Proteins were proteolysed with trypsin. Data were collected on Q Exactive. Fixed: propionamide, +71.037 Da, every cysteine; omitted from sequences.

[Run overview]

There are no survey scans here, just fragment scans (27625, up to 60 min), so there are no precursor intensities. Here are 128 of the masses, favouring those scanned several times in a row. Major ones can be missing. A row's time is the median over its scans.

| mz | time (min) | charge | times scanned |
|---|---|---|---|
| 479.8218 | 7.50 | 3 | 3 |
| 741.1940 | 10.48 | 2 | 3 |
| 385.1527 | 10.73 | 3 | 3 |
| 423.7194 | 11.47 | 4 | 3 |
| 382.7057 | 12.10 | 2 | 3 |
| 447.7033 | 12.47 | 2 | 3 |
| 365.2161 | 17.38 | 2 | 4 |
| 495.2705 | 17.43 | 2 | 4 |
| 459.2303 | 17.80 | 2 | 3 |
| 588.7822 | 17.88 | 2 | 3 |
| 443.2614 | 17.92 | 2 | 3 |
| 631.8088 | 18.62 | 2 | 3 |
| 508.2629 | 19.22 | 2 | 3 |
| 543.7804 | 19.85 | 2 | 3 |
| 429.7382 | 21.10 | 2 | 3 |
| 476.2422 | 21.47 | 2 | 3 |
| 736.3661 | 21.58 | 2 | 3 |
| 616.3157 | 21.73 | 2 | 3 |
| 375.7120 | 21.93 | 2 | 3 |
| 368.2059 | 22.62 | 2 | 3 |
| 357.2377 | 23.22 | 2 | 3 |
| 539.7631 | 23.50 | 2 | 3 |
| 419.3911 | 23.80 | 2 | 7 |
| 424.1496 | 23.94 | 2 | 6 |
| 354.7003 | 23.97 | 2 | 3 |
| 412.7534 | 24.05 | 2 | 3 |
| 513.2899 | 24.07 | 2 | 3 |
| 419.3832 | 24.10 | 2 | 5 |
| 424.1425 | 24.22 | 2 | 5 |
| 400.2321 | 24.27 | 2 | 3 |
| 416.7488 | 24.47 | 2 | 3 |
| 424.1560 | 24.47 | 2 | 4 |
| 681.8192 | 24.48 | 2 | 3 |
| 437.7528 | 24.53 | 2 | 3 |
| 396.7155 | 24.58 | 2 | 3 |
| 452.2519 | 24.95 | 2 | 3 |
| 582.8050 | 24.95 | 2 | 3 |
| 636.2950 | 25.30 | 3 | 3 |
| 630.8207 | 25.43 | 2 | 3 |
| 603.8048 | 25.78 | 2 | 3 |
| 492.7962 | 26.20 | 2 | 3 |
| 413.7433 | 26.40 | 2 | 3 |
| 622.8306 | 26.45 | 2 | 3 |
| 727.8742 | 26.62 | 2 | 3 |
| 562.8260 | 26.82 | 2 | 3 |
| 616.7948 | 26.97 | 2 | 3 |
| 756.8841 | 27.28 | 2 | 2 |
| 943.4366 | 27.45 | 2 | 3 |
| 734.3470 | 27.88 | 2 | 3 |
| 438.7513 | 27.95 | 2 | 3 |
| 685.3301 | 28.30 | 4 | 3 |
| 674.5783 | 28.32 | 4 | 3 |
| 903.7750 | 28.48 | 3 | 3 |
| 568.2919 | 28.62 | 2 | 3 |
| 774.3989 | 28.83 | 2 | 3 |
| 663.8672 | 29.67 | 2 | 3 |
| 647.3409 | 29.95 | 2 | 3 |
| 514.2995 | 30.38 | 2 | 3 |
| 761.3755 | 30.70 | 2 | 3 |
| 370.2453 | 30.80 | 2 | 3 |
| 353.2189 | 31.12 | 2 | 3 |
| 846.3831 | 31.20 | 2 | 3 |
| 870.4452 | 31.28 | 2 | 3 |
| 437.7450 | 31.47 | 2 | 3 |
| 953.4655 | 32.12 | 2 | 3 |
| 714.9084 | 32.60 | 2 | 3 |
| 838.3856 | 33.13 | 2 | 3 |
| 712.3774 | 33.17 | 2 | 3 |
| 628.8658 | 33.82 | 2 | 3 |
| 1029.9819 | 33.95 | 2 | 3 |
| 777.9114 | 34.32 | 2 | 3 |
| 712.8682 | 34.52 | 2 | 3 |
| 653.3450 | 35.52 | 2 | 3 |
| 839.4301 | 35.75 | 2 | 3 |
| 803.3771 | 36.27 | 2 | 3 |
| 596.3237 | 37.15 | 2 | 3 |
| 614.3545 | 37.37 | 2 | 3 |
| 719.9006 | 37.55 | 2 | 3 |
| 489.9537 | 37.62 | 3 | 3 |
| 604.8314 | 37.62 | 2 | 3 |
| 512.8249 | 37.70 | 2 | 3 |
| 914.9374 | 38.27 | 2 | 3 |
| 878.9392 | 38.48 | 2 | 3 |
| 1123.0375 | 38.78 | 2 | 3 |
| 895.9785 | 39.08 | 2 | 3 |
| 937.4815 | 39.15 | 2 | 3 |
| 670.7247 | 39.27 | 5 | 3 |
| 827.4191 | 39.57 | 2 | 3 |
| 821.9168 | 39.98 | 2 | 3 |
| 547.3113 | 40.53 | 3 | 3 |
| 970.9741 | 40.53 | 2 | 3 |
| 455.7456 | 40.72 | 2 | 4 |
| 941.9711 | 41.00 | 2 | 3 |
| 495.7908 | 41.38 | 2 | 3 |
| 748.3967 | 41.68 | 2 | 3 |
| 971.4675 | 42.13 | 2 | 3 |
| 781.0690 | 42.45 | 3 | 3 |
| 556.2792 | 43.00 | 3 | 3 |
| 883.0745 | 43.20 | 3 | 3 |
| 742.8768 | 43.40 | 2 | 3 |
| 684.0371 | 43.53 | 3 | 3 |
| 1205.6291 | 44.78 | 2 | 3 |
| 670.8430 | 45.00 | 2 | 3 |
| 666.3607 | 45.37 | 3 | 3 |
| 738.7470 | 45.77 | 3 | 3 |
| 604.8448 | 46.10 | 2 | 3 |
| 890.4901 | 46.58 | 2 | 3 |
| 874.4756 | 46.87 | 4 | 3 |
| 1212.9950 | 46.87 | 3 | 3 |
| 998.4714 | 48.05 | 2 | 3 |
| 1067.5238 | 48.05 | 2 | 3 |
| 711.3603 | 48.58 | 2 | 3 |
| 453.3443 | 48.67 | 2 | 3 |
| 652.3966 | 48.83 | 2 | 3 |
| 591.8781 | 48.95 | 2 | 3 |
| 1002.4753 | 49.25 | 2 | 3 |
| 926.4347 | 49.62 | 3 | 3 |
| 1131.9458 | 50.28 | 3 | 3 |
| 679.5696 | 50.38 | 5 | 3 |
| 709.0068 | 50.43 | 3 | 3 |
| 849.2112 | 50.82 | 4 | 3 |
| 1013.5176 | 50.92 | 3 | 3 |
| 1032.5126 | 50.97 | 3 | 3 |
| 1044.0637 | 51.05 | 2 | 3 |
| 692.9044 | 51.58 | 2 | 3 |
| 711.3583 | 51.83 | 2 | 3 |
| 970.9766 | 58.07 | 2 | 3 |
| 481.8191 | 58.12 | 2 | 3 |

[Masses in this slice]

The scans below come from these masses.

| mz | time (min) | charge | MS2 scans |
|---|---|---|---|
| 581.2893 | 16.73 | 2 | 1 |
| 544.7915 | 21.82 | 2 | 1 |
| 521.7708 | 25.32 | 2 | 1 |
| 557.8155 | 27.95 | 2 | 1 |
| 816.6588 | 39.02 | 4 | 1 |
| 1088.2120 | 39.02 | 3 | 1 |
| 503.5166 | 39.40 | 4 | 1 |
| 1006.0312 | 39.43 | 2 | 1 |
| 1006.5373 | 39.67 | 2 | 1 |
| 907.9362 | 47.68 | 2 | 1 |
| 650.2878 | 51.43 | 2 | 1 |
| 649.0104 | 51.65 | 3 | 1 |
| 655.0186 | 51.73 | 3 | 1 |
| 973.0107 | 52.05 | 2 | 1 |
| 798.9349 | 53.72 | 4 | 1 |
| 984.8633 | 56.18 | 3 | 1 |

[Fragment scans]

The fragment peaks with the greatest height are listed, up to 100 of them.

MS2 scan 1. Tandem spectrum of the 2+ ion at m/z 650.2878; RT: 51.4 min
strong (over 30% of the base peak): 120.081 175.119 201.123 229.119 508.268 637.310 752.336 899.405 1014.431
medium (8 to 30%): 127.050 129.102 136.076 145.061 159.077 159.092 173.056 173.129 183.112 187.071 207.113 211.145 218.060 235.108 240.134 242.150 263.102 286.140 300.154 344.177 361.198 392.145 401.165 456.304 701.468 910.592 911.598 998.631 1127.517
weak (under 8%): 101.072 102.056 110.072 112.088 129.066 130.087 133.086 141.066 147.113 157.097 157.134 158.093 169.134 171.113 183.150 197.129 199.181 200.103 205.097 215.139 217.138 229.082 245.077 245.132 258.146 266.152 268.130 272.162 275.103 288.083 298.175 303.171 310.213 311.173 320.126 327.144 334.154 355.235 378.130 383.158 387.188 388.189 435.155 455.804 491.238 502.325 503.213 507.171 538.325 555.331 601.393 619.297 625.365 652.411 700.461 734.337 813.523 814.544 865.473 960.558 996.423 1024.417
Top hit: GDLDFDEFWR (confidence 99%)
Marked peaks:
- y7+, 1014.431
- y6+, 899.405
- y5+, 752.336
- y4+, 637.310
- Imm-F, 120.081
- y1+, 175.119
- internal DL-CO, 201.123
- internal DL, 229.119
- y3+, 508.268
- b2+, 173.056
- y2+, 361.198
- internal DF-CO, 235.108
- b3+, 286.140
- Imm-W, 159.092
- a2+, 145.061
- y8+, 1127.517
- internal DF, 263.102
- b4+, 401.165
- internal FDE, 392.145
- y4-H2O+, 619.297
- y3-NH3+, 491.238
- internal DE, 245.077
- y1-NH3+, 158.093
- a3+, 258.146
- y7-H2O+, 996.423
- internal DFD, 378.130
- b4-H2O+, 383.158
- Imm-E, 102.056
- b3-H2O+, 268.130
- internal DFDE, 507.171
- internal FW, 334.154
- Imm-R-NH3, 112.088
Likely co-fragmented peptide: GELSPLVVELIK/2 at m/z 648.89, with y1+ 147.113, b2+ 187.071, b3+ 300.154, b4+ 387.188, y4+ 502.325, y5+ 601.393, y6+ 700.461, y8+ 910.592

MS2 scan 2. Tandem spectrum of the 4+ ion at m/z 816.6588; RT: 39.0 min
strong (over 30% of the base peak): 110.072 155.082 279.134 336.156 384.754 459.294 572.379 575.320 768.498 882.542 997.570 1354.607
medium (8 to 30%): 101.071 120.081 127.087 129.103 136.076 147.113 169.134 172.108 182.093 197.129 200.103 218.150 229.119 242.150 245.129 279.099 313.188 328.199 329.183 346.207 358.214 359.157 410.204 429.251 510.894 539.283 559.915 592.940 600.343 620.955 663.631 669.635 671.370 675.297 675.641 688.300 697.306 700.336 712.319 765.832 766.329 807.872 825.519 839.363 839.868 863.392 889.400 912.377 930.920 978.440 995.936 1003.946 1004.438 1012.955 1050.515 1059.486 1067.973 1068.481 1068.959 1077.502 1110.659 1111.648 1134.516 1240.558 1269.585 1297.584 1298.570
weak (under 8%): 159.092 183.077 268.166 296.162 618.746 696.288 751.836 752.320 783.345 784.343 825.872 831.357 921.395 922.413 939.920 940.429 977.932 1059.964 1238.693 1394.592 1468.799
Top hit: QAIDNGDSEHGTSVHFVTEQLDGGPVILQAK as its M+1 isotope (confidence 90%)
Marked peaks:
- y10+, 997.570
- internal GP, 155.082
- y9+, 882.542
- Imm-H, 110.072
- y4+, 459.294
- y7++, 384.754
- y7+, 768.498
- y5+, 572.379
- internal GP-CO, 127.087
- Imm-F, 120.081
- a2+, 172.108
- b19-NH3++, 1004.438
- b16-NH3++, 839.868
- b15-NH3++, 766.329
- y11+, 1110.659
- b2+, 200.103
- b20-NH3++, 1068.481
- internal PV-CO, 169.134
- a1+, 101.071
- y3+, 346.207
- b17-NH3++, 889.400
- b15-H2O++, 765.832
- y8+, 825.519
- b2-H2O+, 182.093
- b19+++, 675.641
- y2+, 218.150
- b14-H2O++, 697.306
- y1+, 147.113
- b9-H2O+, 912.377
- b19++, 1012.955
- y3-H2O+, 328.199
- internal ID, 229.119
- b16-H2O++, 839.363
- b19-H2O++, 1003.946
- b3+, 313.188
- y3-NH3+, 329.183
- b4-H2O+, 410.204
- y1-H2O+, 129.103
- internal PV, 197.129
- internal QL, 242.150
- b20-H2O++, 1067.973
- internal TEQ, 359.157
- y14+, 1468.799
- b18-NH3++ 13C, 940.429
- b2-NH3+, 183.077
- b3-NH3+, 296.162
- b14-NH3+, 1394.592
- b7-H2O+, 696.288
- b18-NH3++, 939.920

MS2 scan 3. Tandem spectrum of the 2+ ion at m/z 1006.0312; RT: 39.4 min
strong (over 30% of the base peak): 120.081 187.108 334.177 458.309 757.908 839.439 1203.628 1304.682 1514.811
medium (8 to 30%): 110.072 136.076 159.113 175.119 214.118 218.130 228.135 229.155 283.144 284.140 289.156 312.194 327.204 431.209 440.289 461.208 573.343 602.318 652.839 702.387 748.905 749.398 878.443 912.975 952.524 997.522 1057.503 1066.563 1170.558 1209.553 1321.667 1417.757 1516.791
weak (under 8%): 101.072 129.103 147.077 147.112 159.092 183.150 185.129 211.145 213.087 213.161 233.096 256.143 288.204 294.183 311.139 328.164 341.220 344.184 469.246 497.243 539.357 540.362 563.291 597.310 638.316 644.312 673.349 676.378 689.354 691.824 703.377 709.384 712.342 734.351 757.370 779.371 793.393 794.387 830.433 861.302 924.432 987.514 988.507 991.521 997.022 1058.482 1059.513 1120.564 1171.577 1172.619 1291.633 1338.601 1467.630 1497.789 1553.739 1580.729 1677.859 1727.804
Top hit: SVFYPLTHNLHEDGILR (confidence 90%)
Marked peaks:
- y13++, 757.908
- y13+, 1514.811
- b3+, 334.177
- Imm-F, 120.081
- y4+, 458.309
- y7+, 839.439
- b2+, 187.108
- y10+, 1203.628
- y11+, 1304.682
- y9+, 1066.563
- y1+, 175.119
- a2+, 159.113
- Imm-Y, 136.076
- y11++, 652.839
- internal FY-CO, 283.144
- y13-NH3++, 749.398
- y8+, 952.524
- y15++, 912.975
- y10++, 602.318
- y12+, 1417.757
- Imm-H, 110.072
- internal NL, 228.135
- y5+, 573.343
- internal PLT, 312.194
- y13-H2O++, 748.905
- y6+, 702.387
- prec-NH3++, 997.522
- y14+, 1677.859
- internal PL, 211.145
- b4+, 497.243
- internal PL-CO, 183.150
- y13-NH3+, 1497.789
- a4+, 469.246
- prec-H2O++, 997.022
- internal FY, 311.139
- b13+, 1553.739
- y14-H2O++, 830.433
- internal PLTHN, 563.291
- y12++, 709.384
- y2+, 288.204
- internal PLTHNL, 676.378
- internal PLT-H2O, 294.183
- b10+, 1172.619

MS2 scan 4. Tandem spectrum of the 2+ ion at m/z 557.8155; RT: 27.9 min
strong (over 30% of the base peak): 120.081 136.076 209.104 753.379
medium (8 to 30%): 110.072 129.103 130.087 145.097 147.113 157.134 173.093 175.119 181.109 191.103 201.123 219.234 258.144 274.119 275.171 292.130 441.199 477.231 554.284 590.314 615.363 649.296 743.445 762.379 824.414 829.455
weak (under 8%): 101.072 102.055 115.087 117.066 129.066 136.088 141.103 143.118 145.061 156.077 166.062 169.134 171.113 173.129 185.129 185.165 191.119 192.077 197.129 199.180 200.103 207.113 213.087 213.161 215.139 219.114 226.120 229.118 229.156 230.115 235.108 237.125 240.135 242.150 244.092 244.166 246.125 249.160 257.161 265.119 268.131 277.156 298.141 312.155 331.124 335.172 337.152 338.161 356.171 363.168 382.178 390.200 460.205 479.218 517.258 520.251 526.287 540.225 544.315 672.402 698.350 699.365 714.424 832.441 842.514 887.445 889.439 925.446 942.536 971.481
Top hit: TAIDVAQLQR (confidence 90%)
Marked peaks:
- y7+, 829.455
- b2+, 173.093
- y1+, 175.119
- a2+, 145.097
- y5+, 615.363
- y6+, 714.424
- Imm-Q, 101.072
- y8+, 942.536
- b7+, 699.365
- y4+, 544.315

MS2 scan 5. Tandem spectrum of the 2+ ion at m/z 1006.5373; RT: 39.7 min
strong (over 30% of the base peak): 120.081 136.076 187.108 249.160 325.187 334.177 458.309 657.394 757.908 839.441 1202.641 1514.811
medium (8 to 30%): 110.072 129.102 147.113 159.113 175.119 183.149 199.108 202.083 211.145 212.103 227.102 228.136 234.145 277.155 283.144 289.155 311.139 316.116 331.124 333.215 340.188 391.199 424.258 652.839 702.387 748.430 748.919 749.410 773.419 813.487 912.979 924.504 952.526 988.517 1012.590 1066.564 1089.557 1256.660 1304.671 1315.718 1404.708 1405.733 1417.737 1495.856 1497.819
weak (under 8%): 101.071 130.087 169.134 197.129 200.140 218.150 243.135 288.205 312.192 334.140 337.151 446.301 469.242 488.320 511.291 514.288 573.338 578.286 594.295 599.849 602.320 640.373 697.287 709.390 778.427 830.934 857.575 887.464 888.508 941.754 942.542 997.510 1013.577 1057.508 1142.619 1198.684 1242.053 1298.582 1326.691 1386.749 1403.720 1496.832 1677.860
Top hit: SVFYPLTHNLHEDGILR as its M+1 isotope (confidence 90%)
Marked peaks:
- y13++, 757.908
- y13+, 1514.811
- b3+, 334.177
- Imm-F, 120.081
- Imm-Y, 136.076
- y4+, 458.309
- b2+, 187.108
- y7+, 839.441
- y1+, 175.119
- internal FY-CO, 283.144
- y9+, 1066.564
- y11+, 1304.671
- Imm-H, 110.072
- a2+, 159.113
- y11++, 652.839
- internal FY, 311.139
- y6+, 702.387
- y8+, 952.526
- internal PL, 211.145
- y15++, 912.979
- y12+, 1417.737
- internal PL-CO, 183.149
- internal NL, 228.136
- y5+, 573.338
- prec-NH3++, 997.510
- y14+, 1677.860
- y10++, 602.320
- y14-NH3++, 830.934
- internal NL-CO, 200.140
- internal PLT, 312.192
- y2+, 288.205
- b5+, 594.295
- y12++, 709.390

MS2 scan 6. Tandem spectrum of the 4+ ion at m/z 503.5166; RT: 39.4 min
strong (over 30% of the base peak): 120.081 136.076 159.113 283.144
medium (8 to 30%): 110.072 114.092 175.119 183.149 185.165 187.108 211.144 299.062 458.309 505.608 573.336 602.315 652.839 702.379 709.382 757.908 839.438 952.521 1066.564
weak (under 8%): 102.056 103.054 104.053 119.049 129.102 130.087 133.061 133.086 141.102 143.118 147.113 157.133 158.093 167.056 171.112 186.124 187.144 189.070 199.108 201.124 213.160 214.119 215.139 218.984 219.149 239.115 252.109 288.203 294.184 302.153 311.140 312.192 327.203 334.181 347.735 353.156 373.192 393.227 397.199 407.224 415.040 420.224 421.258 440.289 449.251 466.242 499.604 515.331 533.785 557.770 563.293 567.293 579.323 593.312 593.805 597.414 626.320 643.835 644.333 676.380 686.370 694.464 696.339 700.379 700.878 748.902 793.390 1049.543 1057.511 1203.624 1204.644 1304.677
The same neutral mass as scan 3, at another charge and at about the same time. The peaks in common include that scan's y8+, y9+, y10+, y10++, y11+, y11++, y12++ and y13++.
Top hit: SVFYPLTHNLHEDGILR (confidence 99%)
Marked peaks:
- a2+, 159.113
- Imm-F, 120.081
- Imm-Y, 136.076
- internal FY-CO, 283.144
- y11++, 652.839
- y13++, 757.908
- internal PL-CO, 183.149
- y4+, 458.309
- y7+, 839.438
- Imm-H, 110.072
- y13+++, 505.608
- y10++, 602.315
- b2+, 187.108
- y6+, 702.379
- y9+, 1066.564
- y1+, 175.119
- y12++, 709.382
- y5+, 573.336
- y8+, 952.521
- internal PL, 211.144
- internal TH, 239.115
- y7++, 420.224
- y9++, 533.785
- y13-H2O++, 748.902
- internal PLTHNL, 676.380
- internal PLTHN, 563.293
- y11-NH3++, 644.333
- internal LTHN, 466.242
- y10+, 1203.624
- internal FY, 311.140
- y11-H2O++, 643.835
- internal HN, 252.109
- y2+, 288.203
- internal THN, 353.156
- y11+, 1304.677
- internal PLT, 312.192
- internal LT, 215.139
- y9-NH3+, 1049.543
- b3+, 334.181
- internal PLTH, 449.251
- y12-H2O++ 13C, 700.878
- y1-NH3+, 158.093
- y12-H2O++, 700.379
- internal GI-CO, 143.118
- y10-NH3++, 593.805
- y10-H2O++, 593.312
- Imm-E, 102.056
- internal LT-CO, 187.144
- internal GI, 171.112
- internal PLT-H2O, 294.184

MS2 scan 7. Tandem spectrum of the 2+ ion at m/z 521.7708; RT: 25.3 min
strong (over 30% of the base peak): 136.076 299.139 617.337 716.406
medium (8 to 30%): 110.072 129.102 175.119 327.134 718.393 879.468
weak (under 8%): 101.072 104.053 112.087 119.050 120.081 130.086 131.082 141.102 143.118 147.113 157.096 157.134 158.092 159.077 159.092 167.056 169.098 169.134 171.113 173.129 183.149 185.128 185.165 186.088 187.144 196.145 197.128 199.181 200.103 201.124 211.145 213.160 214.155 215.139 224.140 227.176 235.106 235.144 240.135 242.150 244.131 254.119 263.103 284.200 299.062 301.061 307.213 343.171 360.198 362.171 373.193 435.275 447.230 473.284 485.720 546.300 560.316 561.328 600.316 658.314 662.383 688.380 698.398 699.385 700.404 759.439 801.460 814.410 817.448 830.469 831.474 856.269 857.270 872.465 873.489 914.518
Top hit: YYVGSLNAR (confidence 99%)
Marked peaks:
- Imm-Y, 136.076
- y7+, 716.406
- a2+, 299.139
- y6+, 617.337
- y1+, 175.119
- b2+, 327.134
- internal VG-CO, 129.102
- y8+, 879.468
- y5+, 560.316
- y1-NH3+, 158.092
- y4+, 473.284
- y3+, 360.198
- y3-NH3+, 343.171
- internal SL, 201.124
- internal NA, 186.088
- y7-NH3+, 699.385
- y6-NH3+, 600.316
- internal SL-CO, 173.129
- Imm-R-NH3, 112.087
- y7-H2O+, 698.398
- internal VGS, 244.131
- internal VG, 157.096

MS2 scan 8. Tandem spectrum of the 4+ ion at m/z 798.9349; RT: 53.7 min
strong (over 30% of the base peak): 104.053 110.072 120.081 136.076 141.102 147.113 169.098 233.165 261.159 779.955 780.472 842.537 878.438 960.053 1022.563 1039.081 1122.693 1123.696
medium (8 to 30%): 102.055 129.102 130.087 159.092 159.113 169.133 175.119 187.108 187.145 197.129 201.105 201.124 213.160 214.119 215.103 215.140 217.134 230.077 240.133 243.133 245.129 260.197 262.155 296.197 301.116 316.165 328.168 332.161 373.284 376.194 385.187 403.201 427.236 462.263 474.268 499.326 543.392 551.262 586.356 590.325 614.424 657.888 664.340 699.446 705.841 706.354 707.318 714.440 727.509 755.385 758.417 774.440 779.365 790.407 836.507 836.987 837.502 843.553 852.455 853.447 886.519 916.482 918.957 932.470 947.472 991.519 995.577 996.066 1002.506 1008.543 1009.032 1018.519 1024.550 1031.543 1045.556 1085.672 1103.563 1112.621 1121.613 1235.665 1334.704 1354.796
Top hit: MPVVPLHGWLPDAHSQAPTAGSVDLAGILLK as its M+2 isotope (confidence 70%); MPVVPLHGWLPDAHSQ[Deamidated]APTAGSVDLAGILLK as its M+1 isotope (confidence 15%)
Marked peaks, taking the likeliest candidate:
- Imm-H, 110.072
- Imm-M, 104.053
- y8+, 842.537
- y1+, 147.113
- b3+, 328.168
- y6+, 614.424
- y1-H2O+, 129.102
- y2+, 260.197
- b10-H2O+, 1112.621
- y3++, 187.145
- y14+, 1354.796
- internal PVV, 296.197
- y7+, 727.509
- y5+, 543.392
- y11+, 1085.672
- y1-NH3+, 130.087
- b17++, 918.957
- b7+, 774.440
- y3+, 373.284
- b4+, 427.236
- Imm-W, 159.092
- a2+, 201.105

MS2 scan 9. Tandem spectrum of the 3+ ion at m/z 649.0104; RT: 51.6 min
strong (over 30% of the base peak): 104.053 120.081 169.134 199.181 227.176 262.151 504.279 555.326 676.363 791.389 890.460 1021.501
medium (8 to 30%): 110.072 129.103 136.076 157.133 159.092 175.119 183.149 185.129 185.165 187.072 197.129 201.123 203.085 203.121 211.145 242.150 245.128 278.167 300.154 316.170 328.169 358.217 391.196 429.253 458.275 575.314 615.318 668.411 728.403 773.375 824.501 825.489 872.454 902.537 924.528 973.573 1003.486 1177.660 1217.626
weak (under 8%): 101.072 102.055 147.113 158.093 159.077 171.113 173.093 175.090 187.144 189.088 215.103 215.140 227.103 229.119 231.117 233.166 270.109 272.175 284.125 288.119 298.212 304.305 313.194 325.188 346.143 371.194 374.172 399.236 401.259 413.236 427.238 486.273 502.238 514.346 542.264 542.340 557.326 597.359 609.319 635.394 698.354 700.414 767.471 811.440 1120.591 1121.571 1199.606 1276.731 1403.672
Top hit: LLMAIGEPVMVDTALESR (confidence 99%)
Marked peaks:
- y7+, 791.389
- y6+, 676.363
- y9+, 1021.501
- a2+, 199.181
- y8+, 890.460
- b2+, 227.176
- y2+, 262.151
- y4+, 504.279
- Imm-M, 104.053
- internal PV-CO, 169.134
- y5+, 575.314
- y1+, 175.119
- internal PV, 197.129
- b4+, 429.253
- y11+, 1217.626
- b7+, 728.403
- internal LMA, 316.170
- y3+, 391.196
- internal VM-CO, 203.121
- b3+, 358.217
- internal MA, 203.085
- internal AI, 185.129
- internal AI-CO, 157.133
- b9+, 924.528
- internal GE, 187.072
- internal PVM, 328.169
- y7-H2O+, 773.375
- internal IGE, 300.154
- y9-H2O+, 1003.486
- y2-NH3+, 245.128
- y8-H2O+, 872.454
- internal AIG, 242.150
- internal MVD, 346.143
- b5+, 542.340
- internal GEP, 284.125
- y1-NH3+, 158.093
- internal IG, 171.113
- internal VD, 215.103
- y3-NH3+, 374.172
- internal VM, 231.117
- internal AIGE, 371.194
- internal PVMVD, 542.264
- y11-H2O+, 1199.606
- internal DTA-H2O, 270.109
- a4+, 401.259
- internal MA-CO, 175.090
- y11++, 609.319
- internal PVMV, 427.238
- Imm-E, 102.055
- internal EP, 227.103
- y4-H2O+, 486.273
- y13+, 1403.672
- a5+, 514.346
- internal DTA, 288.119
- internal GE-CO, 159.077
- internal TA, 173.093

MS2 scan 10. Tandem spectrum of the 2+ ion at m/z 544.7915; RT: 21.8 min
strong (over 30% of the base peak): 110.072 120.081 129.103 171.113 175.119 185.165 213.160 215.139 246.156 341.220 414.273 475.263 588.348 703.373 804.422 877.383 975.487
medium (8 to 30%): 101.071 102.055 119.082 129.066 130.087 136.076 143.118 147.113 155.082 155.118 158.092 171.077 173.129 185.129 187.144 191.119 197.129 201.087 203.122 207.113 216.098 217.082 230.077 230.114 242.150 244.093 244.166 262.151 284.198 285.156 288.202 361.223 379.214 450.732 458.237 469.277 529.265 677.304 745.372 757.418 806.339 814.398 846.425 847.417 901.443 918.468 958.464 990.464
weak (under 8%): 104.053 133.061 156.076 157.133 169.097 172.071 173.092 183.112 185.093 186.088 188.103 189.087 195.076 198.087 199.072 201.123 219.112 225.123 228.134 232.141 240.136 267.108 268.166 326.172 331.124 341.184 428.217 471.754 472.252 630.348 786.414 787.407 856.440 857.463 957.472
Top hit: LGNTDLNVSR (confidence 99%)
Marked peaks:
- y9+, 975.487
- y6+, 703.373
- y5+, 588.348
- y7+, 804.422
- y1+, 175.119
- y4+, 475.263
- b2+, 171.113
- y9-NH3+, 958.464
- y8+, 918.468
- y2+, 262.151
- a2+, 143.118
- y3+, 361.223
- y8-NH3+, 901.443
- b3+, 285.156
- y1-NH3+, 158.092
- y8-H2O++, 450.732
- y4-NH3+, 458.237
- y9-H2O+, 957.472
- y7-H2O+, 786.414
- internal NTD, 331.124
Likely co-fragmented peptide: VLAEMNADAR/2 at m/z 545.27, with b2+ 213.160, y2+ 246.156, b3+ 284.198, y6+ 677.304, y8+ 877.383, y9+ 990.464

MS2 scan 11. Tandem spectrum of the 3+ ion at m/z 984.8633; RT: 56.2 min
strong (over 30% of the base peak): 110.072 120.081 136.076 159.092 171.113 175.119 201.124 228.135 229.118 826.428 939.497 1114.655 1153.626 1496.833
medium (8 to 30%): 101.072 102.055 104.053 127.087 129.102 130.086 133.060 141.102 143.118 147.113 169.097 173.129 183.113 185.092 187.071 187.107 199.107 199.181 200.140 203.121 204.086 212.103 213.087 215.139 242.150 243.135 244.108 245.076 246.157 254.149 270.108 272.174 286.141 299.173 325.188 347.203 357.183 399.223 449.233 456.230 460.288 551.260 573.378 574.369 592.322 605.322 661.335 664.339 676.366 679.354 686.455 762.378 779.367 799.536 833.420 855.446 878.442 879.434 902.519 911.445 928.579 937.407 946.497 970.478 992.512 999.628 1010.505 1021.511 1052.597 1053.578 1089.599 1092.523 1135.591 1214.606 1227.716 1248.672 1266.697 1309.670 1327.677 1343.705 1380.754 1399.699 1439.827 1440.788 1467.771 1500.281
Top hit: QFHQLGAEVFGLQGPDIDAELILLTAR as its M+1 isotope (confidence 99%)
Marked peaks:
- Imm-F, 120.081
- y1+, 175.119
- y10+, 1114.655
- Imm-H, 110.072
- y14+, 1496.833
- y13+, 1439.827
- a1+, 101.072
- y5+, 573.378
- y9+, 999.628
- internal GPD, 270.108
- b11+, 1214.606
- internal LGA, 242.150
- b9+, 1010.505
- b8+, 911.445
- y3+, 347.203
- Imm-E, 102.055
- b9-H2O+, 992.512
- y8+, 928.579
- internal QLG, 299.173
- y6+, 686.455
- y7+, 799.536
- b12++, 664.339
- b8++, 456.230
- y11+, 1227.716
- y4+, 460.288
- b12+, 1327.677
- b12-H2O+, 1309.670
- y2+, 246.157

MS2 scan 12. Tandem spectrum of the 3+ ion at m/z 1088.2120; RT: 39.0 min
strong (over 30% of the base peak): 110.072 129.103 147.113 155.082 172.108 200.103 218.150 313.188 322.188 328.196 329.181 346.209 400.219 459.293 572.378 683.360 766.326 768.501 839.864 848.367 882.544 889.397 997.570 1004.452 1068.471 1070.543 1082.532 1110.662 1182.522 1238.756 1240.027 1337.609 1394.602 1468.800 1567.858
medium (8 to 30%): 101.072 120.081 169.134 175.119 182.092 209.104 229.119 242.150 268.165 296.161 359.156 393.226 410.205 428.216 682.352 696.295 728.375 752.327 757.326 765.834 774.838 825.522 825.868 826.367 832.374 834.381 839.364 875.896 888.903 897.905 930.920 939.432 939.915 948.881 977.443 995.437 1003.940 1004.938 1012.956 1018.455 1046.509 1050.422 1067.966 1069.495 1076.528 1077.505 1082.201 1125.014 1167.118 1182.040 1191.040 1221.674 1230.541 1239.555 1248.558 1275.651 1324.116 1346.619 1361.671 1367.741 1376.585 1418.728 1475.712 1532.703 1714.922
Top hit: QAIDNGDSEHGTSVHFVTEQLDGGPVILQAK (confidence 90%)
Marked peaks:
- y9+, 882.544
- b15-NH3++, 766.326
- y4+, 459.293
- y10+, 997.570
- b2+, 200.103
- Imm-H, 110.072
- b16-NH3++, 839.864
- y14+, 1468.800
- y3+, 346.209
- b3+, 313.188
- y11+, 1110.662
- y2+, 218.150
- b17-NH3++, 889.397
- a2+, 172.108
- prec-NH3+++, 1082.532
- b20-NH3++, 1068.471
- y5+, 572.378
- b22-NH3++, 1182.522
- a4+, 400.219
- internal GP, 155.082
- y7+, 768.501
- y1+, 147.113
- y15+, 1567.858
- y3-H2O+, 328.196
- b19-NH3++, 1004.452
- b26-NH3++, 1337.609
- b16++, 848.367
- y3-NH3+, 329.181
- y1-H2O+, 129.103
- b24-NH3++, 1239.555
- b15++, 774.838
- y13+, 1367.741
- y8+, 825.522
- b2-H2O+, 182.092
- b4-H2O+, 410.205
- a1+, 101.072
- b3-NH3+, 296.161
- b16-H2O++, 839.364
- prec-H2O+++, 1082.201
- b15-H2O++, 765.834
- y16+, 1714.922
- b18-NH3++, 939.915
- b19++, 1012.956
- internal QL, 242.150
- b21-NH3++, 1125.014
- b19-H2O++, 1003.940
- b22-H2O++, 1182.040
- b7-H2O+, 696.295
- b20-H2O++, 1067.966
- Imm-F, 120.081
- internal TEQ, 359.156
- b18-H2O++, 939.432
- b10-NH3+, 1050.422
- y12-NH3+, 1221.674
- y28++, 1475.712
- b4+, 428.216
- y22++, 1167.118
- b17++, 897.905
- b17-H2O++, 888.903
- internal ID, 229.119
- b22++, 1191.040

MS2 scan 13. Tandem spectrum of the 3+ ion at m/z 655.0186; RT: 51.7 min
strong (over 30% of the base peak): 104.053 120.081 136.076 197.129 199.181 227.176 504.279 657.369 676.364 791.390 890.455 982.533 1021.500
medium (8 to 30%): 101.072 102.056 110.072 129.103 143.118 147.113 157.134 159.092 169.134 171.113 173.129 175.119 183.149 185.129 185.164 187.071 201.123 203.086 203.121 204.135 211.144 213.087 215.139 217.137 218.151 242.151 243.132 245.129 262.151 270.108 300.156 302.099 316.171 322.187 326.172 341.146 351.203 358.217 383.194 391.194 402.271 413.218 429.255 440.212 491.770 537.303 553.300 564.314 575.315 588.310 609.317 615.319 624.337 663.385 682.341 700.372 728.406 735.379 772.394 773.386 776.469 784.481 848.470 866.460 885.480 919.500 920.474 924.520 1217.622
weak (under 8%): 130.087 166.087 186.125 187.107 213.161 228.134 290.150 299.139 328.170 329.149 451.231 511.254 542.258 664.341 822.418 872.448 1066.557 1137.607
Top hit: LLMAIGEPVM[Oxidation]VDTALESR as its M+2 isotope (confidence 40%); LLM[Oxidation]AIGEPVMVDTALESR as its M+2 isotope (confidence 40%); LLMAIGEP[Oxidation]VMVDTALESR as its M+2 isotope (confidence 5%)
Marked peaks, taking the likeliest candidate:
- y7+, 791.390
- y6+, 676.364
- a2+, 199.181
- Imm-M, 104.053
- b2+, 227.176
- y4+, 504.279
- y8+, 890.455
- y1+, 175.119
- y5+, 575.315
- y2+, 262.151
- internal EPV, 326.172
- b4+, 429.255
- b7+, 728.406
- Imm-E, 102.056
- y3+, 391.194
- y7-H2O+, 773.386
- internal LMA, 316.171
- b3+, 358.217
- internal AIG, 242.151
- b9+, 924.520
- internal GEPV, 383.194
- internal IGE, 300.156
- y8-H2O+, 872.448

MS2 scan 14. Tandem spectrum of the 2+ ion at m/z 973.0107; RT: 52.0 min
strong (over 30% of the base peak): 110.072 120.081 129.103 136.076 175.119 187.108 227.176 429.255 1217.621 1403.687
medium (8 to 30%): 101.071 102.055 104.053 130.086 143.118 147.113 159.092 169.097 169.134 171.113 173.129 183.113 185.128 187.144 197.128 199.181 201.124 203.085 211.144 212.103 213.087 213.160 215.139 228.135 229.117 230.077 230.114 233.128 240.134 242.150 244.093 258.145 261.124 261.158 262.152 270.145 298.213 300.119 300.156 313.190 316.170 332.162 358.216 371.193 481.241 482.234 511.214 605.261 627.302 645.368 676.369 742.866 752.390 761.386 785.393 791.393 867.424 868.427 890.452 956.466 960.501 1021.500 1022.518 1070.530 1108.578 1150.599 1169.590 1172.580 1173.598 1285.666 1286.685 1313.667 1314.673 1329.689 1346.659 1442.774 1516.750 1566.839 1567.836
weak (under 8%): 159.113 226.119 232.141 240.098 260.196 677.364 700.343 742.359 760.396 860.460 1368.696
Same neutral mass as scan 9, at another charge and at about the same time. Recurring here: that scan's y1+, y2+, y6+, y7+, y8+, y9+, y11+ and y13+.
Top hit: LLMAIGEPVMVDTALESR (confidence 99%)
Marked peaks:
- y11+, 1217.621
- y13+, 1403.687
- b2+, 227.176
- y1+, 175.119
- b4+, 429.255
- b3+, 358.216
- a2+, 199.181
- y6+, 676.369
- internal LMA, 316.170
- y14+, 1516.750
- Imm-M, 104.053
- y15-H2O++, 785.393
- y2+, 262.152
- y7+, 791.393
- internal AIG, 242.150
- internal AIGE, 371.193
- internal IGE, 300.156
- y9+, 1021.500
- y8+, 890.452
- Imm-E, 102.055
- y12+, 1346.659

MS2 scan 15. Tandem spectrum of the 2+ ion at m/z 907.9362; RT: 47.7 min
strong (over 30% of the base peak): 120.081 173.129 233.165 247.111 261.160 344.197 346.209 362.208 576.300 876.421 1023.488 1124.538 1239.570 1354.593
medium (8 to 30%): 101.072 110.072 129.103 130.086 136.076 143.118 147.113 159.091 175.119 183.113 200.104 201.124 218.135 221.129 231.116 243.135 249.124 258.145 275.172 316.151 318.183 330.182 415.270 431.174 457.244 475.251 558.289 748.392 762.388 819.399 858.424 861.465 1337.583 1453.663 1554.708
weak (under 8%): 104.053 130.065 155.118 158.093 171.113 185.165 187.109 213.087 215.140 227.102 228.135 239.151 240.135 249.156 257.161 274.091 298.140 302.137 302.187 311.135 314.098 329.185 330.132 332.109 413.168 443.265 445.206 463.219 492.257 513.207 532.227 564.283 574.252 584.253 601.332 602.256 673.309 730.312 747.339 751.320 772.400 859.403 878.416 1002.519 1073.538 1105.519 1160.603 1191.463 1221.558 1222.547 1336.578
Top hit: LFTVDDTFGGWTEAQK (confidence 99%)
Marked peaks:
- a2+, 233.165
- Imm-F, 120.081
- b2+, 261.160
- y8+, 876.421
- y12+, 1354.593
- b3-H2O+, 344.197
- b3+, 362.208
- internal TV-CO, 173.129
- y9+, 1023.488
- b5+, 576.300
- y3+, 346.209
- b11+, 1239.570
- y10+, 1124.538
- internal TV, 201.124
- y1+, 147.113
- y1-H2O+, 129.103
- y4+, 475.251
- y13+, 1453.663
- y7+, 819.399
- y14+, 1554.708
- internal FT, 249.124
- y2+, 275.172
- y2-NH3+, 258.145
- internal TVD, 316.151
- Imm-W, 159.091
- internal AQ, 200.104
- y1-NH3+, 130.086
- Imm-Q, 101.072
- internal TV-H2O, 183.113
- internal FT-CO, 221.129
- y12-H2O+ 13C, 1337.583
- b5-H2O+, 558.289
- y4-H2O+, 457.244
- y12-H2O+, 1336.578
- internal DDT, 332.109
- y2-H2O+, 257.161
- b4-H2O+, 443.265
- internal DDT-H2O, 314.098
- y8-NH3+, 859.403
- y11-NH3+, 1222.547
- internal TVD-H2O, 298.140
- internal VDD, 330.132
- internal FTVD, 463.219
- b11-H2O+, 1221.558
- internal TEA, 302.137
- y3-NH3+, 329.185

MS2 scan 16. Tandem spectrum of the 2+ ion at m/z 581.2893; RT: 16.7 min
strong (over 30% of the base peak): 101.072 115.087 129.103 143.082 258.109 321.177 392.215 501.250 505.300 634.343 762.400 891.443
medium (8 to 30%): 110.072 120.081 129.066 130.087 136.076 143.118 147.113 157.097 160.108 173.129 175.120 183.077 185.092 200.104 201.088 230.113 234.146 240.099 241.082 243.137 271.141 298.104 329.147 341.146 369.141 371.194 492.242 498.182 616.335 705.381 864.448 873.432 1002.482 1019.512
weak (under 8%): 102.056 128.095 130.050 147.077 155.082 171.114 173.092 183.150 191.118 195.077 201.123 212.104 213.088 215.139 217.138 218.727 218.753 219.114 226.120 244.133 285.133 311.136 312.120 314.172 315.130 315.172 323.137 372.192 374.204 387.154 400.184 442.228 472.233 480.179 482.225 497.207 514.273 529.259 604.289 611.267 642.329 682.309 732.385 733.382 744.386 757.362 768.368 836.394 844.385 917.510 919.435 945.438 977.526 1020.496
Top hit: AAQEGAELASSK (confidence 90%)
Marked peaks:
- y8+, 762.400
- Imm-Q, 101.072
- y9+, 891.443
- y10-H2O++, 501.250
- a2+, 115.087
- y3+, 321.177
- y4+, 392.215
- b2+, 143.082
- internal QE, 258.109
- y1-H2O+, 129.103
- y6+, 634.343
- y5+, 505.300
- y10-NH3+, 1002.482
- y1+, 147.113
- b3+, 271.141
- internal AQ, 200.104
- y2+, 234.146
- y9-H2O+, 873.432
- y7+, 705.381
- y1-NH3+, 130.087
- internal GA, 129.066
- y10+, 1019.512
- internal QE-H2O, 240.099
- internal AQE, 329.147
- internal QE-CO, 230.113
- y6-H2O+, 616.335
- internal AE-H2O, 183.077
- internal EL, 243.137
- internal GAEL, 371.194
- internal AE, 201.088
- Imm-E, 102.056
- b4+, 400.184
- internal AEL, 314.172
- internal EL-CO, 215.139
- internal QEG, 315.130
- y8-H2O+, 744.386
- internal AE-CO, 173.092
- y4-H2O+, 374.204
- internal AQE-H2O, 311.136
- a4+, 372.192
- internal EGAE, 387.154

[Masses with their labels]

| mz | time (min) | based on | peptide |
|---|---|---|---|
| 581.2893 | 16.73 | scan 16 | AAQEGAELASSK |
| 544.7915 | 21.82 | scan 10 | LGNTDLNVSR |
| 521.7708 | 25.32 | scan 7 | YYVGSLNAR |
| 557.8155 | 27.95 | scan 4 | TAIDVAQLQR |
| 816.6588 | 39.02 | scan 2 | QAIDNGDSEHGTSVHFVTEQLDGGPVILQAK as its M+1 isotope |
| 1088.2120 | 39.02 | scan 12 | QAIDNGDSEHGTSVHFVTEQLDGGPVILQAK |
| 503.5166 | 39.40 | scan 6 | SVFYPLTHNLHEDGILR |
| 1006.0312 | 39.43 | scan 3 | SVFYPLTHNLHEDGILR |
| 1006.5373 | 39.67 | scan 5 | SVFYPLTHNLHEDGILR as its M+1 isotope |
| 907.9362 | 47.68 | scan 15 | LFTVDDTFGGWTEAQK |
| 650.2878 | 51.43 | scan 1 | GDLDFDEFWR |
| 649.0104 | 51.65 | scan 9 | LLMAIGEPVMVDTALESR |
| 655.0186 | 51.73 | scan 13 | LLMAIGEPVM[Oxidation]VDTALESR as its M+2 isotope (site uncertain) |
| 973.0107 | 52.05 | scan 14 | LLMAIGEPVMVDTALESR |
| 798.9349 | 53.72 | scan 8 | MPVVPLHGWLPDAHSQAPTAGSVDLAGILLK as its M+2 isotope (uncertain) |
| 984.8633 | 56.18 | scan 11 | QFHQLGAEVFGLQGPDIDAELILLTAR as its M+1 isotope |